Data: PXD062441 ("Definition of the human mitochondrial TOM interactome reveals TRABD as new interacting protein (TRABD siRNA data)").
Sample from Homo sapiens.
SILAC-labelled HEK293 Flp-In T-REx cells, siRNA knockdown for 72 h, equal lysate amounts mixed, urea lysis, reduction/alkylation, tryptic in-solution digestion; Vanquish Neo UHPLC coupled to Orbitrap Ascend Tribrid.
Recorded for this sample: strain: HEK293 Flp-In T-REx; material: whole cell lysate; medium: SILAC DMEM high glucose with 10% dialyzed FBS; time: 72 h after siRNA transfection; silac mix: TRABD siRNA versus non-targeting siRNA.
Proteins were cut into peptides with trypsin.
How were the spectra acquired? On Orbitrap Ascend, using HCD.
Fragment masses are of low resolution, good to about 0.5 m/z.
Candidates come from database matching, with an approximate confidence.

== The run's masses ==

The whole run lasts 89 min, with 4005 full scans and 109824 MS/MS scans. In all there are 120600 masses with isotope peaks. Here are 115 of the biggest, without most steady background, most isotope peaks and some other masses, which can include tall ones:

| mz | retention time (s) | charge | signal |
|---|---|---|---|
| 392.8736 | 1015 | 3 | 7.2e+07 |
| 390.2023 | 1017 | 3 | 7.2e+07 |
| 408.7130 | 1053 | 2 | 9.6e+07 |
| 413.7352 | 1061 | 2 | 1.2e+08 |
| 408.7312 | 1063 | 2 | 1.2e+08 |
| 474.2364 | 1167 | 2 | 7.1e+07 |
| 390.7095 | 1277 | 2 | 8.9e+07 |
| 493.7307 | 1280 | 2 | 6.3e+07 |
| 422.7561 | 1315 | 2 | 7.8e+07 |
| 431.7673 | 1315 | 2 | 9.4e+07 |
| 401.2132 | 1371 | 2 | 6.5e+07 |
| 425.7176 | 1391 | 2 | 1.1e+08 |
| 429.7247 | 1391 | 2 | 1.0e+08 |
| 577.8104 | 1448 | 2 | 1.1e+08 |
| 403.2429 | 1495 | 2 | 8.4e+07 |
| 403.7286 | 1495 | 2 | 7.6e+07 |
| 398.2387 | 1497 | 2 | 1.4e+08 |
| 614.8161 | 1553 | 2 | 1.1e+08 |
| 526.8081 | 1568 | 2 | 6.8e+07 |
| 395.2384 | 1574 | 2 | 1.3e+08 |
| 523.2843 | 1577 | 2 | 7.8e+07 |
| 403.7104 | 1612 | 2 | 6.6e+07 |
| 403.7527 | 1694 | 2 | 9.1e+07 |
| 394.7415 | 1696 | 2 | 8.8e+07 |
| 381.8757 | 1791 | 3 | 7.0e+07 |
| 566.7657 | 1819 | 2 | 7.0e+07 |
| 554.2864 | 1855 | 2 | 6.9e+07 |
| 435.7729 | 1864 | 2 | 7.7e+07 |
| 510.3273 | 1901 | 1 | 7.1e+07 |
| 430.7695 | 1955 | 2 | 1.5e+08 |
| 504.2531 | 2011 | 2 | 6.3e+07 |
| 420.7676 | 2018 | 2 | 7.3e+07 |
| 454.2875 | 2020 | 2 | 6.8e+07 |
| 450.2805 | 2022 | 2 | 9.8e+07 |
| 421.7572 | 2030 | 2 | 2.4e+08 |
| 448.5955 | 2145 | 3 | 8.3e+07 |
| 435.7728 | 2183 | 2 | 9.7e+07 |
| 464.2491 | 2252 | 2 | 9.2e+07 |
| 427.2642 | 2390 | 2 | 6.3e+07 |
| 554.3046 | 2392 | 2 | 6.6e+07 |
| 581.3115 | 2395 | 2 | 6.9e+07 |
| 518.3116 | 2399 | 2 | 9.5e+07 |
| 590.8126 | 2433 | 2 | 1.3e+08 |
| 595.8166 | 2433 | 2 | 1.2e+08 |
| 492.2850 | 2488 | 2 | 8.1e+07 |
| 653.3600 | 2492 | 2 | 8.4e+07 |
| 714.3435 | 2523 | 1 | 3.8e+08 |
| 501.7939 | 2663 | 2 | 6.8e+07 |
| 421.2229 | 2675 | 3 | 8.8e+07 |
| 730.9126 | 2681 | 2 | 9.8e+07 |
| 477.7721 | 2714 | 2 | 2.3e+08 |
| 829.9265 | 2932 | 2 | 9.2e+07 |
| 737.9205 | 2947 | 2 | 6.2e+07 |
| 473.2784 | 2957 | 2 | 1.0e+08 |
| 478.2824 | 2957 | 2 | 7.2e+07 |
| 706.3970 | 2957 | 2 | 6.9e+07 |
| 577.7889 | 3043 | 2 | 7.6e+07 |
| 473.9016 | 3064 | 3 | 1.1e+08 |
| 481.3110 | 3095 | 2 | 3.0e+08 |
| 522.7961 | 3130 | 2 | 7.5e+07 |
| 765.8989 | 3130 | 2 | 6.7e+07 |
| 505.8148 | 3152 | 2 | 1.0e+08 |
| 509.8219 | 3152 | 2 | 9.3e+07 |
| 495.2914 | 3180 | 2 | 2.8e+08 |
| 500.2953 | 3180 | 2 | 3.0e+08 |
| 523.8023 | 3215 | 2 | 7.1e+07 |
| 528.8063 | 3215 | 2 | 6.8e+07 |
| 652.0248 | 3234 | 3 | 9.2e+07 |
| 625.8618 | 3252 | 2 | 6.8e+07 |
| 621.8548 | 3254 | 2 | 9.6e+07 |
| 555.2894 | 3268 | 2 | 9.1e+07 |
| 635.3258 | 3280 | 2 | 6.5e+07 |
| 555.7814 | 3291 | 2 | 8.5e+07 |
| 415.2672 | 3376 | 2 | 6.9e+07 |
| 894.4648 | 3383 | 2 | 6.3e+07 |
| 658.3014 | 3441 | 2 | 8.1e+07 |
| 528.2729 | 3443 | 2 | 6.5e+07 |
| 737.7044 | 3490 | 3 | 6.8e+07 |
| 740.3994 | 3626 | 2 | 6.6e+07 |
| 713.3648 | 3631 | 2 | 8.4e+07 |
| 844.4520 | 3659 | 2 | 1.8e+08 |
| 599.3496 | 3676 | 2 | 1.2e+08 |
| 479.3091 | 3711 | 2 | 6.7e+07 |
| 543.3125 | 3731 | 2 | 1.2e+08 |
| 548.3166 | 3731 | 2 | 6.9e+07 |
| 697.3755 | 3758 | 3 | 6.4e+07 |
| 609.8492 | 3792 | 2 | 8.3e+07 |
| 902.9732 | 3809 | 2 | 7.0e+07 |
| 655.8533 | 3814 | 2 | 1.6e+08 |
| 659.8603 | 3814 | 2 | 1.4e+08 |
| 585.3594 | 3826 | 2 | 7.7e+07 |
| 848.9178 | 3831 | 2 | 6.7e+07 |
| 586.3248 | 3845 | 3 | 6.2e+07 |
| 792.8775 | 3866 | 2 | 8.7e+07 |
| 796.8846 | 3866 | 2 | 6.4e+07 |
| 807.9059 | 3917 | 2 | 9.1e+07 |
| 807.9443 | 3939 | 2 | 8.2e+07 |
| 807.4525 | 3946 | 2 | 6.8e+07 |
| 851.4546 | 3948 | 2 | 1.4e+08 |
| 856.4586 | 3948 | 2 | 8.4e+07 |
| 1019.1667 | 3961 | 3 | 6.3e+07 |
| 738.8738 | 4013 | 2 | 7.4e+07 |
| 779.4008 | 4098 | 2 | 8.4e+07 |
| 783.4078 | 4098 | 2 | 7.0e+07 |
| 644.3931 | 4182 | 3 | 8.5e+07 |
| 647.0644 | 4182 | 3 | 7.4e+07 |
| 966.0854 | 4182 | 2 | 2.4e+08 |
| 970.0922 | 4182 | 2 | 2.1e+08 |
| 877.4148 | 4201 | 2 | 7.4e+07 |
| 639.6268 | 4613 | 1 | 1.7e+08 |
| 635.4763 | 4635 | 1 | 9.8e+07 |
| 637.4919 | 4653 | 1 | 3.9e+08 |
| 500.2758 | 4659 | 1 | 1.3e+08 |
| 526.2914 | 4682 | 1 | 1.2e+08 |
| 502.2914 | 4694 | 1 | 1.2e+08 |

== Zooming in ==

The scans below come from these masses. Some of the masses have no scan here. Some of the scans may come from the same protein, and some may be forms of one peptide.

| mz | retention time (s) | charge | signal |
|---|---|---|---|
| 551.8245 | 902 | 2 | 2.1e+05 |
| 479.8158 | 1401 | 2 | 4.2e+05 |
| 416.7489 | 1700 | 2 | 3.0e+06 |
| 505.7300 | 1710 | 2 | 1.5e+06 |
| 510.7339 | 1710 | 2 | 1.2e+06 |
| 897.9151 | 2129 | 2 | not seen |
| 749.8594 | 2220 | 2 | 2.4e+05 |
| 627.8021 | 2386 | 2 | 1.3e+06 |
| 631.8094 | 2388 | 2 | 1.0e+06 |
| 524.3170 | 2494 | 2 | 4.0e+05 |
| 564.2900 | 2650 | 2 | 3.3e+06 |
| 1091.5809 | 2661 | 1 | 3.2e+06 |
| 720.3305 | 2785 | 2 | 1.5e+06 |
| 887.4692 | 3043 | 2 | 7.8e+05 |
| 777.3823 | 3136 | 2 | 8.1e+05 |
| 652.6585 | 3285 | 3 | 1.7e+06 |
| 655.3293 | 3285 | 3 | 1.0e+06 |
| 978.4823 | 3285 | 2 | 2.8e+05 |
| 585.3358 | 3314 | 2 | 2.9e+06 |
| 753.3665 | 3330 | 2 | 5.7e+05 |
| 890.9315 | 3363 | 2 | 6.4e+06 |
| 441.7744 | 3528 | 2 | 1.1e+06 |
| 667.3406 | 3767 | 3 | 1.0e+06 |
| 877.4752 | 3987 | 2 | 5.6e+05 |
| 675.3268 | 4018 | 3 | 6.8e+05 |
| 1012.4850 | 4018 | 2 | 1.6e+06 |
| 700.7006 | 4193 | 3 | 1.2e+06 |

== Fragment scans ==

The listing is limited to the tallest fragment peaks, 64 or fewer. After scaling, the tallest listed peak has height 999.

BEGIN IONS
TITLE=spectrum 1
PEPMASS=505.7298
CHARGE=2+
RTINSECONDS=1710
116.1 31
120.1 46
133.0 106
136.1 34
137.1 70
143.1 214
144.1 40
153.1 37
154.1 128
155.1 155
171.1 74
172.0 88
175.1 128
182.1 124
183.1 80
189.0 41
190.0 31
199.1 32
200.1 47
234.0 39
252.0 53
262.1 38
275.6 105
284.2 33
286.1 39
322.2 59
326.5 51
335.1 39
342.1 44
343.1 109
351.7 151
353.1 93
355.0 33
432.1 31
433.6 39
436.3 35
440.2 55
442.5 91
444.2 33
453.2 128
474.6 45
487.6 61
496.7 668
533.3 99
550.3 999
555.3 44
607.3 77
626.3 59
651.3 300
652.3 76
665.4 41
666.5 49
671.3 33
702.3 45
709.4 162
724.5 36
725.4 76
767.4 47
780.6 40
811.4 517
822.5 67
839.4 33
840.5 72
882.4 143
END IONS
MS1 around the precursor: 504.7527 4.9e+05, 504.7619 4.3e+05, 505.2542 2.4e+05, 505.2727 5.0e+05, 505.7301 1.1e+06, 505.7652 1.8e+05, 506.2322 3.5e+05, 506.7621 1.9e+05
Proposed peptide: QAC[Carbamidomethyl]TPMFR
Confidence: very strong
Protein: Serine hydroxymethyltransferase, mitochondrial (SHMT2, P34897)
Identified fragments: 175.1 y1, 322.2 y2, 453.2 y3, 550.3 y4, 275.6 y4²⁺, 651.3 y5, 811.4 y6, 882.4 y7, 200.1 b2, 436.3 y3-NH3, 533.3 y4-NH3, 182.1 b2-H2O, 342.1 b3-H2O, 343.1 b3-NH3, 444.2 b4-NH3, 671.3 b6-H2O, 172.0 a2, 496.7 precursor-H2O²⁺, 120.1 imm. F, 652.3 y5+i

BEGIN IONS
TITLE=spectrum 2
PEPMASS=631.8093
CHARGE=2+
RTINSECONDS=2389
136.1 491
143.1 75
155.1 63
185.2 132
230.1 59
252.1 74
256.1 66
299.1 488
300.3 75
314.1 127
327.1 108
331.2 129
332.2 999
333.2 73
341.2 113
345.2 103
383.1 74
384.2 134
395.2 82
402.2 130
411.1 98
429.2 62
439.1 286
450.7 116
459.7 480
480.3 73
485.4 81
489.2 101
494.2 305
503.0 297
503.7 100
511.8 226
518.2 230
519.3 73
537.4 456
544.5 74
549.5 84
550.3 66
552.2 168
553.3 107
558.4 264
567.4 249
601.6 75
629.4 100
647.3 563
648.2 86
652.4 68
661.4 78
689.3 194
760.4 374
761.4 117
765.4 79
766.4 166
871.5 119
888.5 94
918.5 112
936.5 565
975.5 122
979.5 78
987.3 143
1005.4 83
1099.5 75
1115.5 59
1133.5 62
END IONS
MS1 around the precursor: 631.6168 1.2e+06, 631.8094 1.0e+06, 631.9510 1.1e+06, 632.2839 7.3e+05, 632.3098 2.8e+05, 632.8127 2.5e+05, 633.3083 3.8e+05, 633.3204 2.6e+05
Proposed peptide: YYGINDPVADK[Label:13C(6)15N(2)]
Confidence: very strong
Protein: Pre-mRNA-splicing factor RBM22 (RBM22, Q9NW64)
Identified fragments: 155.1 y1, 341.2 y3, 537.4 y5, 652.4 y6, 766.4 y7, 936.5 y9, 1099.5 y10, 327.1 b2, 384.2 b3, 252.1 y2-H2O, 918.5 y9-H2O, 480.3 b4-NH3, 975.5 b9-H2O, 299.1 a2

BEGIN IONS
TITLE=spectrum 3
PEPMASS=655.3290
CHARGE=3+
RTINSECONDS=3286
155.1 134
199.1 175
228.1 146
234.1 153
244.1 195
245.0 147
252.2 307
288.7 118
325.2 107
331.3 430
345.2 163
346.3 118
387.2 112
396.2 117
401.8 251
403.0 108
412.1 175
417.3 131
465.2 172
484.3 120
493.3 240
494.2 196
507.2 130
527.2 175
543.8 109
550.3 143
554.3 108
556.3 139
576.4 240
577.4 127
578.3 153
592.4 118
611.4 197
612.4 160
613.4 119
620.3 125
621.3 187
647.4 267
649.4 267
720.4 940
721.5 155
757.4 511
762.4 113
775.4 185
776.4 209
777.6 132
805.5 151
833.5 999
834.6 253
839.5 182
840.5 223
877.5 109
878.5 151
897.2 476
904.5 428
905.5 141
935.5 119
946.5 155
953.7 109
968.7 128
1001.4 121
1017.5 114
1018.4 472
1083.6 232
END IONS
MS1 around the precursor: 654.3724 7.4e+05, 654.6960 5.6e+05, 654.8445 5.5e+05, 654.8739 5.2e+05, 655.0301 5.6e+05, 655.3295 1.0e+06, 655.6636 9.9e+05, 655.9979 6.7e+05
Proposed peptide: VQAHAAAALINFTEDC[Carbamidomethyl]PK[Label:13C(6)15N(2)]
Confidence: very strong
Protein: Importin-5 (IPO5, O00410)
Identified fragments: 155.1 y1, 252.2 y2, 412.1 y3, 527.2 y4, 757.4 y6, 904.5 y7, 1018.4 y8, 228.1 b2, 507.2 b5, 578.3 b6, 649.4 b7, 325.2 b7²⁺, 720.4 b8, 417.3 b9²⁺, 946.5 b10, 1001.4 y8-NH3, 833.5 b9 or y15²⁺, 721.5 b8+i

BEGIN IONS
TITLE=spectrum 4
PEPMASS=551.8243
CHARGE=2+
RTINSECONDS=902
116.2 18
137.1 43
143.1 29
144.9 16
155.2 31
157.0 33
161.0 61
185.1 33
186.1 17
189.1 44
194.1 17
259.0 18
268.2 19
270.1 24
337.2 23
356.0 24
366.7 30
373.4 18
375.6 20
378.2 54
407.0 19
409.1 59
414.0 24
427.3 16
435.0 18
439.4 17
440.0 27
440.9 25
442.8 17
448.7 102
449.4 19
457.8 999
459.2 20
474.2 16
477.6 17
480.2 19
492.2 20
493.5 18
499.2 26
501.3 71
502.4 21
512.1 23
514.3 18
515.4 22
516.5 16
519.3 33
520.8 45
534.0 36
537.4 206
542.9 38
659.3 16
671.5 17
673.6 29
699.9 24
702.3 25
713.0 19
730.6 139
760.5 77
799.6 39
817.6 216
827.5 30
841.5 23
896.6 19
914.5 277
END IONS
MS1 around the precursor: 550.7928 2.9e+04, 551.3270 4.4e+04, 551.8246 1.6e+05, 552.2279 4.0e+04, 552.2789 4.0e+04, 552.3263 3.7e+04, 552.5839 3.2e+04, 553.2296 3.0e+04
Proposed peptide: TSPSGK[Label:13C(6)15N(2)]PATLK[Label:13C(6)15N(2)]
Confidence: very strong
Protein: DNA repair nuclease/redox regulator APEX1 (APEX1, P27695)
Identified fragments: 155.2 y1, 537.4 y5, 673.6 y6, 730.6 y7, 817.6 y8, 914.5 y9, 457.8 y9²⁺, 189.1 b2, 137.1 y1-H2O, 519.3 y5-H2O, 799.6 y8-H2O, 448.7 y9-H2O²⁺, 161.0 a2, 542.9 precursor-H2O²⁺

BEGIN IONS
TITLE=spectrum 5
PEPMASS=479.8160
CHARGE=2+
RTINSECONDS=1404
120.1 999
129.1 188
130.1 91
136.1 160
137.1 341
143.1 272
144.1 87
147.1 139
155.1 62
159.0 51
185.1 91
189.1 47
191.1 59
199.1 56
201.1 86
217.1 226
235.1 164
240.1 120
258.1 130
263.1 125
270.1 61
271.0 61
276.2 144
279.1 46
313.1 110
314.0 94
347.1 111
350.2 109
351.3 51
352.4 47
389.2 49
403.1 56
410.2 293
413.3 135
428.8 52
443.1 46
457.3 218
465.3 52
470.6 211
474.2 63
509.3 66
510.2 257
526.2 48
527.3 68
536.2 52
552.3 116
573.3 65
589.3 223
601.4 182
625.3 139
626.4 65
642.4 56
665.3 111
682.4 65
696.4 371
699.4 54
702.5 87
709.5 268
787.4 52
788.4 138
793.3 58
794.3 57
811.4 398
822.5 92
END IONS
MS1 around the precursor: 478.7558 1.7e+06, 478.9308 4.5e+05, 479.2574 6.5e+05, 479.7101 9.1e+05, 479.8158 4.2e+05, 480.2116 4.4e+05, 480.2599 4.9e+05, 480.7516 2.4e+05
Proposed peptide: K[Label:13C(6)15N(2)]ITVVPSAK[Label:13C(6)15N(2)]
Confidence: moderate
Protein: GTP-binding protein 4 (GTPBP4, Q9BZE4), if the peptide is right
Identified fragments: 155.1 y1, 313.1 y3, 410.2 y4, 509.3 y5, 709.5 y7, 822.5 y8, 137.1 y1-H2O, 787.4 b8-NH3, 470.6 precursor-H2O²⁺

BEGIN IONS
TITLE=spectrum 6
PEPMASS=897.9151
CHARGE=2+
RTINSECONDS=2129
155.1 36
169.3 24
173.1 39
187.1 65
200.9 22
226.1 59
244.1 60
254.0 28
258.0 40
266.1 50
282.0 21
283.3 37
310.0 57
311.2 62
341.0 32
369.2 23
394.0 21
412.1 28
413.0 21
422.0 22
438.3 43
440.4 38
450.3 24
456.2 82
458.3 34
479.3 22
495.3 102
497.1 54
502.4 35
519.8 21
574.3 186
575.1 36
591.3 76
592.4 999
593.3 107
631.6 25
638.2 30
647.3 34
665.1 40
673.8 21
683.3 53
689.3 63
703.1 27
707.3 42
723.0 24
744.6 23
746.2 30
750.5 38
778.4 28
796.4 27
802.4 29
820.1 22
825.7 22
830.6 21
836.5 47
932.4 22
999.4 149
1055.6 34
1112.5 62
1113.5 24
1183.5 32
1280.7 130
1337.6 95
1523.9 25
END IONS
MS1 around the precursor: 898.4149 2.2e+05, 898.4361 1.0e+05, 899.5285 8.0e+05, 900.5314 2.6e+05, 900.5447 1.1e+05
Proposed peptide: EAAGEGPALYEDPPDQK[Label:13C(6)15N(2)]
Confidence: very strong
Protein: DNA repair nuclease/redox regulator APEX1 (APEX1, P27695)
Identified fragments: 155.1 y1, 283.3 y2, 495.3 y4, 592.4 y5, 707.3 y6, 836.5 y7, 999.4 y8, 1112.5 y9, 1183.5 y10, 1280.7 y11, 1337.6 y12, 1523.9 y14, 458.3 b5, 683.3 b8, 796.4 b9, 266.1 y2-NH3, 574.3 y5-H2O, 689.3 y6-H2O, 311.2 b4-H2O, 440.4 b5-H2O, 497.1 b6-H2O, 778.4 b9-H2O, 173.1 a2, 244.1 a3, 593.3 y5+i, 1113.5 y9+i

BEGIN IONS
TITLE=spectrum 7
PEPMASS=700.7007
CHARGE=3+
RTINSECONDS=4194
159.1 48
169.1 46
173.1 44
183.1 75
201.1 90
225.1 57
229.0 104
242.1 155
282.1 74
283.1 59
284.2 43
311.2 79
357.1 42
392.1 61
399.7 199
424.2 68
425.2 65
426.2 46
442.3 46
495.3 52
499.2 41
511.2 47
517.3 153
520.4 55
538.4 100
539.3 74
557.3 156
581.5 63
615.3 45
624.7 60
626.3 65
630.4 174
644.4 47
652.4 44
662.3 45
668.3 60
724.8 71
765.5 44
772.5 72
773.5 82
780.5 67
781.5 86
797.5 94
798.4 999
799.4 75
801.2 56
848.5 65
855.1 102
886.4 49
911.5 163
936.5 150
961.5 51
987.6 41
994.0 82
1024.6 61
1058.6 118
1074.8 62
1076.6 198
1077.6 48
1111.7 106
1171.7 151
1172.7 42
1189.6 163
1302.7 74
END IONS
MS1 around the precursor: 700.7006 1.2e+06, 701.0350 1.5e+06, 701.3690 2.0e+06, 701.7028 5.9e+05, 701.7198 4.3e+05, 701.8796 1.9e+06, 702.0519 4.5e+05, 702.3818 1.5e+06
Proposed peptide: LDYFLLSHSLLPALC[Carbamidomethyl]DSK[Label:13C(6)15N(2)]
Confidence: very strong
Protein: DNA repair nuclease/redox regulator APEX1 (APEX1, P27695)
Identified fragments: 242.1 y2, 357.1 y3, 517.3 y4, 630.4 y5, 798.4 y7, 399.7 y7²⁺, 911.5 y8, 1024.6 y9, 1111.7 y10, 668.3 y12²⁺, 781.5 y14²⁺, 855.1 y15²⁺, 936.5 y16²⁺, 994.0 y17²⁺, 229.0 b2, 392.1 b3, 652.4 b5, 765.5 b6, 495.3 b8²⁺, 1076.6 b9, 1189.6 b10, 1302.7 b11, 499.2 y4-H2O, 780.5 y7-H2O, 772.5 y14-H2O²⁺, 1058.6 b9-H2O, 1171.7 b10-H2O, 201.1 a2, 961.5 a8, 799.4 y7+i, 1077.6 b9+i, 1172.7 b10-H2O+i

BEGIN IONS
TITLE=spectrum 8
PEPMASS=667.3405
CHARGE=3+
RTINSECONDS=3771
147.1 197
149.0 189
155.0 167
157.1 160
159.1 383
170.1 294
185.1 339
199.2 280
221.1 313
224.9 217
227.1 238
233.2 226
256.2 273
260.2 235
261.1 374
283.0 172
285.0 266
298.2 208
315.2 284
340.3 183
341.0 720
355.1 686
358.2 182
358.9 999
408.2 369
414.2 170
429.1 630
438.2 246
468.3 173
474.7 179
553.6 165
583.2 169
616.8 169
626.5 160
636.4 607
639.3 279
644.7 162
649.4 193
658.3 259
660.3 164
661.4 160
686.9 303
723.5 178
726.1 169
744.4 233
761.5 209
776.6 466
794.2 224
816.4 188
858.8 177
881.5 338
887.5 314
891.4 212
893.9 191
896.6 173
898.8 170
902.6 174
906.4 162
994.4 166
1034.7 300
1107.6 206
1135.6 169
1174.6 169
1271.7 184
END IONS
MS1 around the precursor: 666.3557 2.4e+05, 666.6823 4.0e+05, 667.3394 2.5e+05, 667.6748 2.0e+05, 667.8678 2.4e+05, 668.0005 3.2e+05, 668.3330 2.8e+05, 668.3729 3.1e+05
Proposed peptide: WQVVDTPGILDHPLEDR[Label:13C(6)15N(4)]
Confidence: very strong
Protein: GTP-binding protein 4 (GTPBP4, Q9BZE4)
Identified fragments: 185.1 y1, 429.1 y3, 639.3 y5, 776.6 y6, 891.4 y7, 1174.6 y10, 1271.7 y11, 636.4 y11²⁺, 686.9 y12²⁺, 744.4 y13²⁺, 794.2 y14²⁺, 315.2 b2, 414.2 b3, 159.1 imm. W

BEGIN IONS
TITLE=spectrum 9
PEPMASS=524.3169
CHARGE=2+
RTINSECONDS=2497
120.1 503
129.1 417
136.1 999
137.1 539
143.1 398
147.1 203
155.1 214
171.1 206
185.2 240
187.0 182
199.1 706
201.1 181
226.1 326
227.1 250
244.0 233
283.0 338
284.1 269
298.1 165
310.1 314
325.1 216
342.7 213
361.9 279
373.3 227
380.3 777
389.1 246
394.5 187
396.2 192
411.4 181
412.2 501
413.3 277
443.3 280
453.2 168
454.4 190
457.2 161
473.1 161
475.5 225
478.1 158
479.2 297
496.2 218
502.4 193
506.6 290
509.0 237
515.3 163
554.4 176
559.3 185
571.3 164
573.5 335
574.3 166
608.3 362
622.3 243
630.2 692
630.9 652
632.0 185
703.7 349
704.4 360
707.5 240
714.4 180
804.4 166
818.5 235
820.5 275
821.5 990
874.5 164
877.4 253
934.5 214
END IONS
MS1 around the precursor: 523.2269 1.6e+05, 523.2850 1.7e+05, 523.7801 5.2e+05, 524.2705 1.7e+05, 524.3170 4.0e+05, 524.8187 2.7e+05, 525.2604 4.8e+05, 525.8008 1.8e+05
Proposed peptide: LLNVEVPQK[Label:13C(6)15N(2)]
Confidence: very strong
Protein: Inner centromere protein (INCENP, Q9NQS7)
Identified fragments: 155.1 y1, 283.0 y2, 380.3 y3, 479.2 y4, 608.3 y5, 707.5 y6, 821.5 y7, 411.4 y7²⁺, 934.5 y8, 804.4 y7-NH3, 199.1 a2, 515.3 precursor-H2O²⁺

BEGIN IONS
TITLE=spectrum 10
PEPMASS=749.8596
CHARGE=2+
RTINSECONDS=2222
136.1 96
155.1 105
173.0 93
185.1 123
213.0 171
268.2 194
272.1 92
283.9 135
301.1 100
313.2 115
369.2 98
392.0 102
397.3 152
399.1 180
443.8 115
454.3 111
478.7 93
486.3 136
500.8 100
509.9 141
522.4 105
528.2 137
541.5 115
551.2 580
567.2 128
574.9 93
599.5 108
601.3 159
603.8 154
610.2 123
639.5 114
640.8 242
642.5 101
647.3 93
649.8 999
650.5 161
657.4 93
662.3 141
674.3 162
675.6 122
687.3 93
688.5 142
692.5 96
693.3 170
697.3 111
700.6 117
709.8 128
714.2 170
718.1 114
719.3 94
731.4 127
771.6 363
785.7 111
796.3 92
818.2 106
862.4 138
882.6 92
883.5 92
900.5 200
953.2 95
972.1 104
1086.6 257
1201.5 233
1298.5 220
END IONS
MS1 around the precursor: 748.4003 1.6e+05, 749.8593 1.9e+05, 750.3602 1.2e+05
Proposed peptide: ISPDGEEGYPGELK[Label:13C(6)15N(2)]
Confidence: very strong
Protein: Galactose mutarotase (GALM, Q96C23)
Identified fragments: 155.1 y1, 268.2 y2, 397.3 y3, 454.3 y4, 551.2 y5, 714.2 y6, 771.6 y7, 900.5 y8, 1086.6 y10, 1201.5 y11, 601.3 y11²⁺, 1298.5 y12, 649.8 y12²⁺, 693.3 y13²⁺, 599.5 b6, 697.3 y6-NH3, 173.0 a2, 136.1 imm. Y

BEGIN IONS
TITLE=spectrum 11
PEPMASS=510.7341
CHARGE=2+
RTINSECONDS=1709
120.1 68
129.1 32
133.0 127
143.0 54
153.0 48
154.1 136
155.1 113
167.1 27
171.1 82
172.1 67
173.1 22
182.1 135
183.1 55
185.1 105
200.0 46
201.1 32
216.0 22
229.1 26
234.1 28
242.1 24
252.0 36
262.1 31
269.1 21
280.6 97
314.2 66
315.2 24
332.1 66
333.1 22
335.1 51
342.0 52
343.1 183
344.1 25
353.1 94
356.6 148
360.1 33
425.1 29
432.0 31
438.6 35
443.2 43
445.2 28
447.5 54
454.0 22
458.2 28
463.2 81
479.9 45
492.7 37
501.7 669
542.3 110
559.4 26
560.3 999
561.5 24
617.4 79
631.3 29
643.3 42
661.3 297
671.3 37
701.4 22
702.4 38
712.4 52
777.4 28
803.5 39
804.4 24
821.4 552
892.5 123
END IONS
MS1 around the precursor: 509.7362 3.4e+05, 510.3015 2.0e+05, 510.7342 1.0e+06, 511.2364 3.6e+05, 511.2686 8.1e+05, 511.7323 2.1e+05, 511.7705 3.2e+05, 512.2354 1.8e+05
Relative to scan 1, the neutral mass is about 10.01 Da heavier. Recurring here: scan 1's b2. Moved by the same mass, divided by the ion's charge: scan 1's y1 to 185.1, y3 to 463.2, y4 to 560.3, y4²⁺ to 280.6, y5 to 661.3.
Proposed peptide: QAC[Carbamidomethyl]TPMFR[Label:13C(6)15N(4)]
Confidence: very strong
Protein: Serine hydroxymethyltransferase, mitochondrial (SHMT2, P34897)
Identified fragments: 185.1 y1, 463.2 y3, 560.3 y4, 280.6 y4²⁺, 661.3 y5, 821.4 y6, 892.5 y7, 200.0 b2, 360.1 b3, 167.1 y1-H2O, 314.2 y2-H2O, 445.2 y3-H2O, 542.3 y4-H2O, 643.3 y5-H2O, 182.1 b2-H2O, 343.1 b3-NH3, 443.2 b4-H2O, 671.3 b6-H2O, 501.7 precursor-H2O²⁺, 120.1 imm. F, 561.5 y4+i

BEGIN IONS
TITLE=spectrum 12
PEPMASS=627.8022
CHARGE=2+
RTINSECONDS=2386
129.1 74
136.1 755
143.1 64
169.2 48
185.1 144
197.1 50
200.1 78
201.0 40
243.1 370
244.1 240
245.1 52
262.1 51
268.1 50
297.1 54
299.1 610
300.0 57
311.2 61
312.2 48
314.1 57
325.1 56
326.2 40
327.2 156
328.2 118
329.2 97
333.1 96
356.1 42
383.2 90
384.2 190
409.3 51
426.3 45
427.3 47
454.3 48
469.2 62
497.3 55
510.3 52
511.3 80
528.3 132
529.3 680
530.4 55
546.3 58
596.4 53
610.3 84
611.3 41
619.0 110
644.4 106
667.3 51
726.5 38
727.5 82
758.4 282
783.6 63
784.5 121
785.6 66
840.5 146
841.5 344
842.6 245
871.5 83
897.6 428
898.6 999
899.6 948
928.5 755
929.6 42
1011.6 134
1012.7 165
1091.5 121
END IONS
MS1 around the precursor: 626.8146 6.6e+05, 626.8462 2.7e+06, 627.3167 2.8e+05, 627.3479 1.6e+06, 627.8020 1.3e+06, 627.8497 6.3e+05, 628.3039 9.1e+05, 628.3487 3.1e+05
Against scan 2, the neutral mass is about 8.01 Da lighter. Shared peaks include that scan's b2 and b3. Moved by the same mass: that scan's y3 to 333.1, y5 to 529.3, y6 to 644.4, y7 to 758.4, y9 to 928.5.
Proposed peptide: YYGINDPVADK
Confidence: very strong
Protein: Pre-mRNA-splicing factor RBM22 (RBM22, Q9NW64)
Identified fragments: 262.1 y2, 333.1 y3, 529.3 y5, 644.4 y6, 758.4 y7, 871.5 y8, 928.5 y9, 1091.5 y10, 546.3 y10²⁺, 327.2 b2, 384.2 b3, 497.3 b4, 611.3 b5, 129.1 y1-H2O, 511.3 y5-H2O, 299.1 a2, 356.1 a3, 469.2 a4, 619.0 precursor-H2O²⁺, 530.4 y5+i, 929.6 y9+i

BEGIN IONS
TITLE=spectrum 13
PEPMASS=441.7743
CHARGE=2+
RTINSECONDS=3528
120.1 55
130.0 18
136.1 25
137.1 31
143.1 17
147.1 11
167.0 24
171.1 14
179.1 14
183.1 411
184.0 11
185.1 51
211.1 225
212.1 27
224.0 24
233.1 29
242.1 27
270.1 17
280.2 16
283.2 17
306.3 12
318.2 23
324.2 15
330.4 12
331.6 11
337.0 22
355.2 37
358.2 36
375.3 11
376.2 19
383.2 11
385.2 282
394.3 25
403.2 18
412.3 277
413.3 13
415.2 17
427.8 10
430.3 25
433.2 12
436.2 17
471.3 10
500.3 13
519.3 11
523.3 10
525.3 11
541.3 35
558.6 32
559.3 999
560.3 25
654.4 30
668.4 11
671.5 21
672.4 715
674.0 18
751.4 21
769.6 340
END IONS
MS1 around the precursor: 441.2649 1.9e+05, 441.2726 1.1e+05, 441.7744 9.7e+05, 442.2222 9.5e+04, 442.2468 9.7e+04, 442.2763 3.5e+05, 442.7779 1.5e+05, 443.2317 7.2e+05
Proposed peptide: LPLFGLGR[Label:13C(6)15N(4)]
Confidence: very strong
Protein: Small ribosomal subunit protein mS34 (MRPS34, P82930)
Identified fragments: 185.1 y1, 242.1 y2, 355.2 y3, 412.3 y4, 559.3 y5, 672.4 y6, 769.6 y7, 385.2 y7²⁺, 211.1 b2, 167.0 y1-H2O, 224.0 y2-H2O, 394.3 y4-H2O, 541.3 y5-H2O, 654.4 y6-H2O, 751.4 y7-H2O, 183.1 a2, 120.1 imm. F, 413.3 y4+i, 560.3 y5+i

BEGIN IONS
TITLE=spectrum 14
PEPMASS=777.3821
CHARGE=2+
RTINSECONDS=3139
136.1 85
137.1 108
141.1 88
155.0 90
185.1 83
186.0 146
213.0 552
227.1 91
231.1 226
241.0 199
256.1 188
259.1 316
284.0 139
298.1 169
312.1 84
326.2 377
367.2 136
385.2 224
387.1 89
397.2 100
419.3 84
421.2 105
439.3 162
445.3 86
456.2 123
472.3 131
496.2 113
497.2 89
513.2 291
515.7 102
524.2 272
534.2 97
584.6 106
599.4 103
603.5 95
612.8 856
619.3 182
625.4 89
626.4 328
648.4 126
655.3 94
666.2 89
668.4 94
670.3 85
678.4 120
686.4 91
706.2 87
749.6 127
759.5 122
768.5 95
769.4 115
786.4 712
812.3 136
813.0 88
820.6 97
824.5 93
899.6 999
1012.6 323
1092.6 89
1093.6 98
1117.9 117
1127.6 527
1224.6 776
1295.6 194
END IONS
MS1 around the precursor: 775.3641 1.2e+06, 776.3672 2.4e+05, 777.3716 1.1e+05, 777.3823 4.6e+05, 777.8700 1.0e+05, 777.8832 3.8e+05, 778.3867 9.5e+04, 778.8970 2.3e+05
Proposed peptide: EEAPDILC[Carbamidomethyl]LQETK[Label:13C(6)15N(2)]
Confidence: very strong
Protein: DNA repair nuclease/redox regulator APEX1 (APEX1, P27695)
Identified fragments: 155.0 y1, 256.1 y2, 385.2 y3, 513.2 y4, 626.4 y5, 786.4 y6, 899.6 y7, 1012.6 y8, 1127.6 y9, 1224.6 y10, 612.8 y10²⁺, 1295.6 y11, 648.4 y11²⁺, 259.1 b2, 655.3 b6, 137.1 y1-H2O, 367.2 y3-H2O, 496.2 y4-NH3, 241.0 b2-H2O, 312.1 b3-H2O, 524.2 b5-H2O, 231.1 a2, 768.5 precursor-H2O²⁺

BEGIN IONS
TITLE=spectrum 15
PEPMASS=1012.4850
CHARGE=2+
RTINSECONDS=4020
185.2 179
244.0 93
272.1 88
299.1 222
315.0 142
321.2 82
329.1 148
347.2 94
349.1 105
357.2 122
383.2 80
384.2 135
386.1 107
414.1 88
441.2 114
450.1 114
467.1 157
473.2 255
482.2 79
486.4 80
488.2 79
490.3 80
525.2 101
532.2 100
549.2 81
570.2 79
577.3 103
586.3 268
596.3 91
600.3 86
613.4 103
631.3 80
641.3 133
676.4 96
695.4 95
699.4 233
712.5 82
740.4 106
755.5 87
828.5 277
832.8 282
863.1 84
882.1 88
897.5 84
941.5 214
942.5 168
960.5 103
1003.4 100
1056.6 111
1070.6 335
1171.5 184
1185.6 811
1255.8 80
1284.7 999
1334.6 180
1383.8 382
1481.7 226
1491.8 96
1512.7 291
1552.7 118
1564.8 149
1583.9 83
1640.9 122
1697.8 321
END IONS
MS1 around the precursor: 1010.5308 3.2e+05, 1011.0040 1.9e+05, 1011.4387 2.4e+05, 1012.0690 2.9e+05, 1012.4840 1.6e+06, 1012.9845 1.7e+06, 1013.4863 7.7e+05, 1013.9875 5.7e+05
Proposed peptide: YYGGAEVVDEIELLC[Carbamidomethyl]QR[Label:13C(6)15N(4)]
Confidence: very strong
Protein: Serine hydroxymethyltransferase, mitochondrial (SHMT2, P34897)
Identified fragments: 185.2 y1, 473.2 y3, 586.3 y4, 699.4 y5, 828.5 y6, 941.5 y7, 1070.6 y8, 1185.6 y9, 1284.7 y10, 1383.8 y11, 1512.7 y12, 1583.9 y13, 1640.9 y14, 1697.8 y15, 384.2 b3, 441.2 b4, 641.3 b6, 740.4 b7, 299.1 a2, 613.4 a6, 1003.4 precursor-H2O²⁺

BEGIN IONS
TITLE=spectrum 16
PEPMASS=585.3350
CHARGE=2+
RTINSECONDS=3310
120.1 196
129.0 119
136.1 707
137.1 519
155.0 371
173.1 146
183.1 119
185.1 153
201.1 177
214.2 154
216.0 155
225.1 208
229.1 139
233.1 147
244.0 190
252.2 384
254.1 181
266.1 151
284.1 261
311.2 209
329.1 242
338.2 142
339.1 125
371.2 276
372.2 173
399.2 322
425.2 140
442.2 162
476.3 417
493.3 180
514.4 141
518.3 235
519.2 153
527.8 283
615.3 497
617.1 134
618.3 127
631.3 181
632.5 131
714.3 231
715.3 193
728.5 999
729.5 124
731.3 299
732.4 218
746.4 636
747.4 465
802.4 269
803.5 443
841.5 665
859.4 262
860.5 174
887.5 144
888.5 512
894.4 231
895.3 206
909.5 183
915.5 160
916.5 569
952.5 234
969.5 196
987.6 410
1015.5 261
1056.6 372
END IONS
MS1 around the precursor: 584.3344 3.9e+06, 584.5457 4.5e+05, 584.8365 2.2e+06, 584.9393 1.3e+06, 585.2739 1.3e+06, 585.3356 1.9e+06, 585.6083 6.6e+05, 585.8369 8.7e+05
Proposed peptide: LSQILTDFPK[Label:13C(6)15N(2)]
Confidence: very strong
Protein: GTP-binding protein 4 (GTPBP4, Q9BZE4)
Identified fragments: 155.0 y1, 252.2 y2, 399.2 y3, 514.4 y4, 615.3 y5, 728.5 y6, 841.5 y7, 969.5 y8, 1056.6 y9, 201.1 b2, 329.1 b3, 442.2 b4, 1015.5 b9, 952.5 y8-NH3, 183.1 b2-H2O, 311.2 b3-H2O, 425.2 b4-NH3, 173.1 a2, 120.1 imm. F, 729.5 y6+i

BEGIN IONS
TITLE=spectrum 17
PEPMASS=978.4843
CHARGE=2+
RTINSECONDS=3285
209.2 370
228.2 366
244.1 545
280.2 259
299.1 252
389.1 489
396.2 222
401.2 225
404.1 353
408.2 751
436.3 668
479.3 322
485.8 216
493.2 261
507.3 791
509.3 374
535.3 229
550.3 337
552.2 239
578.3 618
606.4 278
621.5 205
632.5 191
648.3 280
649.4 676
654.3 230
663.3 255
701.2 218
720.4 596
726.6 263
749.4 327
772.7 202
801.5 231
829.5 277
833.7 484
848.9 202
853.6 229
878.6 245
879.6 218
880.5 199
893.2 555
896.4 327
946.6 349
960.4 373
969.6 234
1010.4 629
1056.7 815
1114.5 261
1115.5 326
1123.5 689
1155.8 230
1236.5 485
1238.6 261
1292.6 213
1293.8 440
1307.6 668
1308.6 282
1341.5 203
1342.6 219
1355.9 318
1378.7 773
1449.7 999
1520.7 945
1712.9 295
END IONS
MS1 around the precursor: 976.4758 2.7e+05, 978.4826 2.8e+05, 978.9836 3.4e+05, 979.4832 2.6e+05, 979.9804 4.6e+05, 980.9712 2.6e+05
Against scan 3, the neutral mass is about 8.01 Da lighter. Shared peaks include scan 3's b2, b5, b6, b7, b8 and b10. Shifted by that mass: that scan's y2 to 244.1, y3 to 404.1, y6 to 749.4, y7 to 896.4, y8 to 1010.4.
Proposed peptide: VQAHAAAALINFTEDC[Carbamidomethyl]PK
Confidence: very strong
Protein: Importin-5 (IPO5, O00410)
Identified fragments: 244.1 y2, 404.1 y3, 648.3 y5, 749.4 y6, 896.4 y7, 1010.4 y8, 1123.5 y9, 1236.5 y10, 1307.6 y11, 654.3 y11²⁺, 1378.7 y12, 1449.7 y13, 1520.7 y14, 829.5 y15²⁺, 228.2 b2, 299.1 b3, 436.3 b4, 507.3 b5, 578.3 b6, 649.4 b7, 720.4 b8, 946.6 b10, 1712.9 b16, 550.3 a6, 969.6 precursor-H2O²⁺, 1308.6 y11+i

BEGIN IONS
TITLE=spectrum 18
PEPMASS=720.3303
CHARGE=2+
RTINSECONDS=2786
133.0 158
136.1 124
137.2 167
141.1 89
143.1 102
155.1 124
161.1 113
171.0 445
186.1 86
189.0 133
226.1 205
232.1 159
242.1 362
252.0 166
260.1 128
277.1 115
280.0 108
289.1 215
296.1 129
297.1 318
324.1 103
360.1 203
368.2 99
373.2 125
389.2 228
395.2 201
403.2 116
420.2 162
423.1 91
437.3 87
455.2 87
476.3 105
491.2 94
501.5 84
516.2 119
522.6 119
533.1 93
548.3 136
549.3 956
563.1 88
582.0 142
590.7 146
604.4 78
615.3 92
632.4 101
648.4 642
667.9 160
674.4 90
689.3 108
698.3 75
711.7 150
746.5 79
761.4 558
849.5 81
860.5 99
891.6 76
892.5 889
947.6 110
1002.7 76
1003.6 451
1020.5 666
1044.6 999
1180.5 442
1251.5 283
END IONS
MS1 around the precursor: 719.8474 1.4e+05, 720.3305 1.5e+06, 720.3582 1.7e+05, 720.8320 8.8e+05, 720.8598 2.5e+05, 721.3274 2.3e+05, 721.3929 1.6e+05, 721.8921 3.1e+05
Proposed peptide: STAC[Carbamidomethyl]QMLVC[Carbamidomethyl]YAK[Label:13C(6)15N(2)]
Confidence: very strong
Protein: Importin-5 (IPO5, O00410)
Identified fragments: 155.1 y1, 226.1 y2, 389.2 y3, 549.3 y4, 648.4 y5, 761.4 y6, 892.5 y7, 1020.5 y8, 1180.5 y9, 1251.5 y10, 189.0 b2, 260.1 b3, 420.2 b4, 548.3 b5, 891.6 b8, 137.2 y1-H2O, 171.0 b2-H2O, 242.1 b3-H2O, 161.1 a2, 232.1 a3, 136.1 imm. Y

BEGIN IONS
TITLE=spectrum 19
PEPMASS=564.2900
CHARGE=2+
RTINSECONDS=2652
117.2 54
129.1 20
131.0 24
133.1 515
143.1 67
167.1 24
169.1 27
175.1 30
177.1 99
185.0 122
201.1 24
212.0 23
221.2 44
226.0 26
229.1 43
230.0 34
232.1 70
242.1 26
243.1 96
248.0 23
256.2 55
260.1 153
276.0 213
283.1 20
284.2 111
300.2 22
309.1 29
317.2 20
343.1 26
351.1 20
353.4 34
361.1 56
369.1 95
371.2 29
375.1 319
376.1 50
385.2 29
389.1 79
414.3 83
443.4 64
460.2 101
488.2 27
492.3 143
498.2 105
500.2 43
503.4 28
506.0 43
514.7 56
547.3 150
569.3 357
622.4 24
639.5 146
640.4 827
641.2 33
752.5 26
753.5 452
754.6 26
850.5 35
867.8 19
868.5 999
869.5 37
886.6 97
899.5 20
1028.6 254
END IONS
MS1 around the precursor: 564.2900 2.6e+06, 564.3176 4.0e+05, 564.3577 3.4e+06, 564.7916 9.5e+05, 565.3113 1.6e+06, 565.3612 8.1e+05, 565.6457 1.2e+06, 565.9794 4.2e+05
Proposed peptide: VC[Carbamidomethyl]DIAAELAR[Label:13C(6)15N(4)]
Confidence: very strong
Protein: Importin-5 (IPO5, O00410)
Identified fragments: 185.0 y1, 256.2 y2, 369.1 y3, 498.2 y4, 569.3 y5, 640.4 y6, 753.5 y7, 868.5 y8, 1028.6 y9, 514.7 y9²⁺, 260.1 b2, 375.1 b3, 488.2 b4, 167.1 y1-H2O, 622.4 y6-H2O, 850.5 y8-H2O, 242.1 b2-H2O, 243.1 b2-NH3, 232.1 a2, 460.2 a4, 376.1 b3+i, 754.6 y7+i, 869.5 y8+i

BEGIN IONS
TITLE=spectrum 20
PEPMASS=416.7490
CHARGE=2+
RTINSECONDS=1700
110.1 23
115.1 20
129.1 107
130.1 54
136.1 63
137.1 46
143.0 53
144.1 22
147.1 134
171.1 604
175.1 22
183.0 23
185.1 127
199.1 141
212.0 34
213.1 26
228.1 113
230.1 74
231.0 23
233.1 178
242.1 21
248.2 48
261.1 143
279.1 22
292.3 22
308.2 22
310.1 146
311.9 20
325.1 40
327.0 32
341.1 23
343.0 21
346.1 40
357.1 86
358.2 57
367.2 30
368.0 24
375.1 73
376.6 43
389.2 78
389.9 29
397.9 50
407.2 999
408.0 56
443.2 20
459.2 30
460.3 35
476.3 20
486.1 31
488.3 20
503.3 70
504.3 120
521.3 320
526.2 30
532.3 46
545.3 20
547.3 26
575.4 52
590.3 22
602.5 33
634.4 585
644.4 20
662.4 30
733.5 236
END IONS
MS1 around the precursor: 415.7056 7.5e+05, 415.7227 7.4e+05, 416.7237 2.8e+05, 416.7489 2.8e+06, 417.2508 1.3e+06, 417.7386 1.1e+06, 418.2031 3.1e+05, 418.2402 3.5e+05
Proposed peptide: VASAPFLK
Confidence: strong
Protein: ATP-binding cassette sub-family A member 9 (ABCA9, Q8IUA7)
Identified fragments: 147.1 y1, 407.2 y3, 504.3 y4, 575.4 y5, 662.4 y6, 733.5 y7, 171.1 b2, 129.1 y1-H2O, 389.2 y3-H2O, 644.4 y6-H2O, 143.0 a2, 230.1 a3, 545.3 a6

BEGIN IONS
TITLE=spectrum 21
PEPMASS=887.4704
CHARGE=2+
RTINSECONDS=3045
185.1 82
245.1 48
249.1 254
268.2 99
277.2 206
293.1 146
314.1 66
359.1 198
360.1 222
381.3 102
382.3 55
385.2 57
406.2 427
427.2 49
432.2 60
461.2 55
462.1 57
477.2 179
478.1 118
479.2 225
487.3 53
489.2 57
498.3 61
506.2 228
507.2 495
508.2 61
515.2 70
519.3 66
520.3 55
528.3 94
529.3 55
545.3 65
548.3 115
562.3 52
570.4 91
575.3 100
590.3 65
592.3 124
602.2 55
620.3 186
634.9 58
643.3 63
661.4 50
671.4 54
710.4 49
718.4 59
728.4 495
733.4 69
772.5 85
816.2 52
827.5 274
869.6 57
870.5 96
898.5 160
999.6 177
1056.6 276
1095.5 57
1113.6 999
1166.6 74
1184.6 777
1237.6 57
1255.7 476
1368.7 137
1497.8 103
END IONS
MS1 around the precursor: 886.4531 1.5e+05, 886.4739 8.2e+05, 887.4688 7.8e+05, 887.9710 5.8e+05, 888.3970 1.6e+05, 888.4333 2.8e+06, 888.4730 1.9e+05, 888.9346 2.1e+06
Proposed peptide: IYELAAGGTAVGTGLNTR[Label:13C(6)15N(4)]
Confidence: very strong
Protein: Fumarate hydratase, mitochondrial (FH, P07954)
Identified fragments: 185.1 y1, 570.4 y5, 671.4 y6, 728.4 y7, 827.5 y8, 898.5 y9, 999.6 y10, 1056.6 y11, 1113.6 y12, 1184.6 y13, 1255.7 y14, 1368.7 y15, 1497.8 y16, 277.2 b2, 406.2 b3, 519.3 b4, 590.3 b5, 661.4 b6, 718.4 b7, 268.2 y2-H2O, 710.4 y7-H2O, 1095.5 y12-H2O, 548.3 y12-H2O²⁺, 1166.6 y13-H2O, 1237.6 y14-H2O, 643.3 b6-H2O, 249.1 a2, 562.3 a5

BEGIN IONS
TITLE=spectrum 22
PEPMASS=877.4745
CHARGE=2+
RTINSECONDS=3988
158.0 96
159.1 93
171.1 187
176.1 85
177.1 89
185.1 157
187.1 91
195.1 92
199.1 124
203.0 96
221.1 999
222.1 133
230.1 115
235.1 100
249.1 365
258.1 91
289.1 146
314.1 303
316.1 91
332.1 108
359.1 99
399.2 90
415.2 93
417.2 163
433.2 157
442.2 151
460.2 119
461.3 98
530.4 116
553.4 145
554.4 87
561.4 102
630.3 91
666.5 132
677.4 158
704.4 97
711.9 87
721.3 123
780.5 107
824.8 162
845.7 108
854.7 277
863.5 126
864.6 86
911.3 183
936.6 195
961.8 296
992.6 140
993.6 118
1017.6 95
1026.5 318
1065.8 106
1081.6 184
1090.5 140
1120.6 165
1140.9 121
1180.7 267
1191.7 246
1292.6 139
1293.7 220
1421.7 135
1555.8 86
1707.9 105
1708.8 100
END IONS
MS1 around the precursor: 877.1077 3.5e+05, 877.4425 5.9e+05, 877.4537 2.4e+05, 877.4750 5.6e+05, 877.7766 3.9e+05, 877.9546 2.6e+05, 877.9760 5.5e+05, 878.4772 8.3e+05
Proposed peptide: VVDFIDEGVNIGLEVK[Label:13C(6)15N(2)]
Confidence: very strong
Protein: Serine hydroxymethyltransferase, mitochondrial (SHMT2, P34897)
Identified fragments: 553.4 y5, 666.5 y6, 780.5 y7, 936.6 y9, 1180.7 y11, 1293.7 y12, 1555.8 y14, 199.1 b2, 314.1 b3, 171.1 a2, 433.2 a4

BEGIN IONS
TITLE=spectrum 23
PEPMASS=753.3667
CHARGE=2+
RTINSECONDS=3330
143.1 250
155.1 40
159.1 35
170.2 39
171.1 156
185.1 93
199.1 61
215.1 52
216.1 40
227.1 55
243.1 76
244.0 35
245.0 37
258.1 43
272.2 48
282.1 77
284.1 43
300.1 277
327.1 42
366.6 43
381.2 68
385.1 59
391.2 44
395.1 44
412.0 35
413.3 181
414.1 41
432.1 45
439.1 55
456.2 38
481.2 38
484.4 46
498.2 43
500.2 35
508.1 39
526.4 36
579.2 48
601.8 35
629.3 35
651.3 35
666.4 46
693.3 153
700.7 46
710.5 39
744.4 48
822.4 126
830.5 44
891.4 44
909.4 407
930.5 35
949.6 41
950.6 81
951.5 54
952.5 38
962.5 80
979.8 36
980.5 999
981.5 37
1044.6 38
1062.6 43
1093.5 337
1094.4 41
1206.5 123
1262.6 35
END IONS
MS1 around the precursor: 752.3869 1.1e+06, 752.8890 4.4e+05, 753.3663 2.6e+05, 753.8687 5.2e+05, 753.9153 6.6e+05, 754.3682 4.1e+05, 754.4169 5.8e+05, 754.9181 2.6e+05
Proposed peptide: GLELIASENFC[Carbamidomethyl]SR[Label:13C(6)15N(4)]
Confidence: very strong
Protein: Serine hydroxymethyltransferase, mitochondrial (SHMT2, P34897)
Identified fragments: 185.1 y1, 432.1 y3, 579.2 y4, 693.3 y5, 822.4 y6, 909.4 y7, 980.5 y8, 1093.5 y9, 1206.5 y10, 171.1 b2, 300.1 b3, 413.3 b4, 526.4 b5, 891.4 y7-H2O, 962.5 y8-H2O, 282.1 b3-H2O, 666.4 b7-H2O, 143.1 a2, 385.1 a4, 498.2 a5, 744.4 precursor-H2O²⁺, 981.5 y8+i, 1094.4 y9+i

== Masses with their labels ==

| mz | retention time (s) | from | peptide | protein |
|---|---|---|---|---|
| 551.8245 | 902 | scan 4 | TSPSGK[Label:13C(6)15N(2)]PATLK[Label:13C(6)15N(2)] | APEX1 |
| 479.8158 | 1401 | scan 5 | K[Label:13C(6)15N(2)]ITVVPSAK[Label:13C(6)15N(2)] (uncertain) | GTPBP4, if the peptide is right |
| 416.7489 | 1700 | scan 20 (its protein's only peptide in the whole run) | VASAPFLK | ABCA9 (rests on one peptide) |
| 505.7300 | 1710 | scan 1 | QAC[Carbamidomethyl]TPMFR | SHMT2 |
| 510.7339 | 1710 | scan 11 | QAC[Carbamidomethyl]TPMFR[Label:13C(6)15N(4)] | SHMT2 |
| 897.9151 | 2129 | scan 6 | EAAGEGPALYEDPPDQK[Label:13C(6)15N(2)] | APEX1 |
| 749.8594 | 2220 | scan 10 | ISPDGEEGYPGELK[Label:13C(6)15N(2)] | GALM |
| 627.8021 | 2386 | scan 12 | YYGINDPVADK | RBM22 |
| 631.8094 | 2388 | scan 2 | YYGINDPVADK[Label:13C(6)15N(2)] | RBM22 |
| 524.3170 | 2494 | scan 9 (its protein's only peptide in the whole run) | LLNVEVPQK[Label:13C(6)15N(2)] | INCENP (rests on one peptide) |
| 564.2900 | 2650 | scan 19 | VC[Carbamidomethyl]DIAAELAR[Label:13C(6)15N(4)] | IPO5 |
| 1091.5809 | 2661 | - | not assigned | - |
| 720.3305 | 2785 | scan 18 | STAC[Carbamidomethyl]QMLVC[Carbamidomethyl]YAK[Label:13C(6)15N(2)] | IPO5 |
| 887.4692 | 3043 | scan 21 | IYELAAGGTAVGTGLNTR[Label:13C(6)15N(4)] | FH |
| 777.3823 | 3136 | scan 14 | EEAPDILC[Carbamidomethyl]LQETK[Label:13C(6)15N(2)] | APEX1 |
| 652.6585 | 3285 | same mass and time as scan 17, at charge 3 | VQAHAAAALINFTEDC[Carbamidomethyl]PK | IPO5 |
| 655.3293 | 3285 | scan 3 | VQAHAAAALINFTEDC[Carbamidomethyl]PK[Label:13C(6)15N(2)] | IPO5 |
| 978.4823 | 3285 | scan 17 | VQAHAAAALINFTEDC[Carbamidomethyl]PK | IPO5 |
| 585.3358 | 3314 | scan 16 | LSQILTDFPK[Label:13C(6)15N(2)] | GTPBP4 |
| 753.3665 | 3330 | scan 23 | GLELIASENFC[Carbamidomethyl]SR[Label:13C(6)15N(4)] | SHMT2 |
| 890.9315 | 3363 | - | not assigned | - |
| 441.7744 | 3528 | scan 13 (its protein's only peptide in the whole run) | LPLFGLGR[Label:13C(6)15N(4)] | MRPS34 (rests on one peptide) |
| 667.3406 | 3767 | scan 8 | WQVVDTPGILDHPLEDR[Label:13C(6)15N(4)] | GTPBP4 |
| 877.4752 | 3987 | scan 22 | VVDFIDEGVNIGLEVK[Label:13C(6)15N(2)] | SHMT2 |
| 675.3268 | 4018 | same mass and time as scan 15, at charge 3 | YYGGAEVVDEIELLC[Carbamidomethyl]QR[Label:13C(6)15N(4)] | SHMT2 |
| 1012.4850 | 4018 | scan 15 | YYGGAEVVDEIELLC[Carbamidomethyl]QR[Label:13C(6)15N(4)] | SHMT2 |
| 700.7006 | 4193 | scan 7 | LDYFLLSHSLLPALC[Carbamidomethyl]DSK[Label:13C(6)15N(2)] | APEX1 |

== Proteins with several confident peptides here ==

- Scans 1, 11, 15, 22 and 23: 4 peptides of Serine hydroxymethyltransferase, mitochondrial (SHMT2, P34897). These scans cover residues 70-82, 105-121, 341-348 and 444-459 of its 504 residues.
- Scans 3, 17, 18 and 19: 3 peptides of Importin-5 (IPO5, O00410). These scans cover residues 109-118, 458-475 and 679-690 of its 1097 residues.
- Scans 4, 6, 7 and 14: 4 peptides of DNA repair nuclease/redox regulator APEX1 (APEX1, P27695). These scans cover residues 36-63, 86-98 and 282-299 of its 318 residues.
- Scans 8 and 16: 2 peptides of GTP-binding protein 4 (GTPBP4, Q9BZE4). These scans cover residues 62-71 and 217-233 of its 634 residues. Scan 5 may belong here too.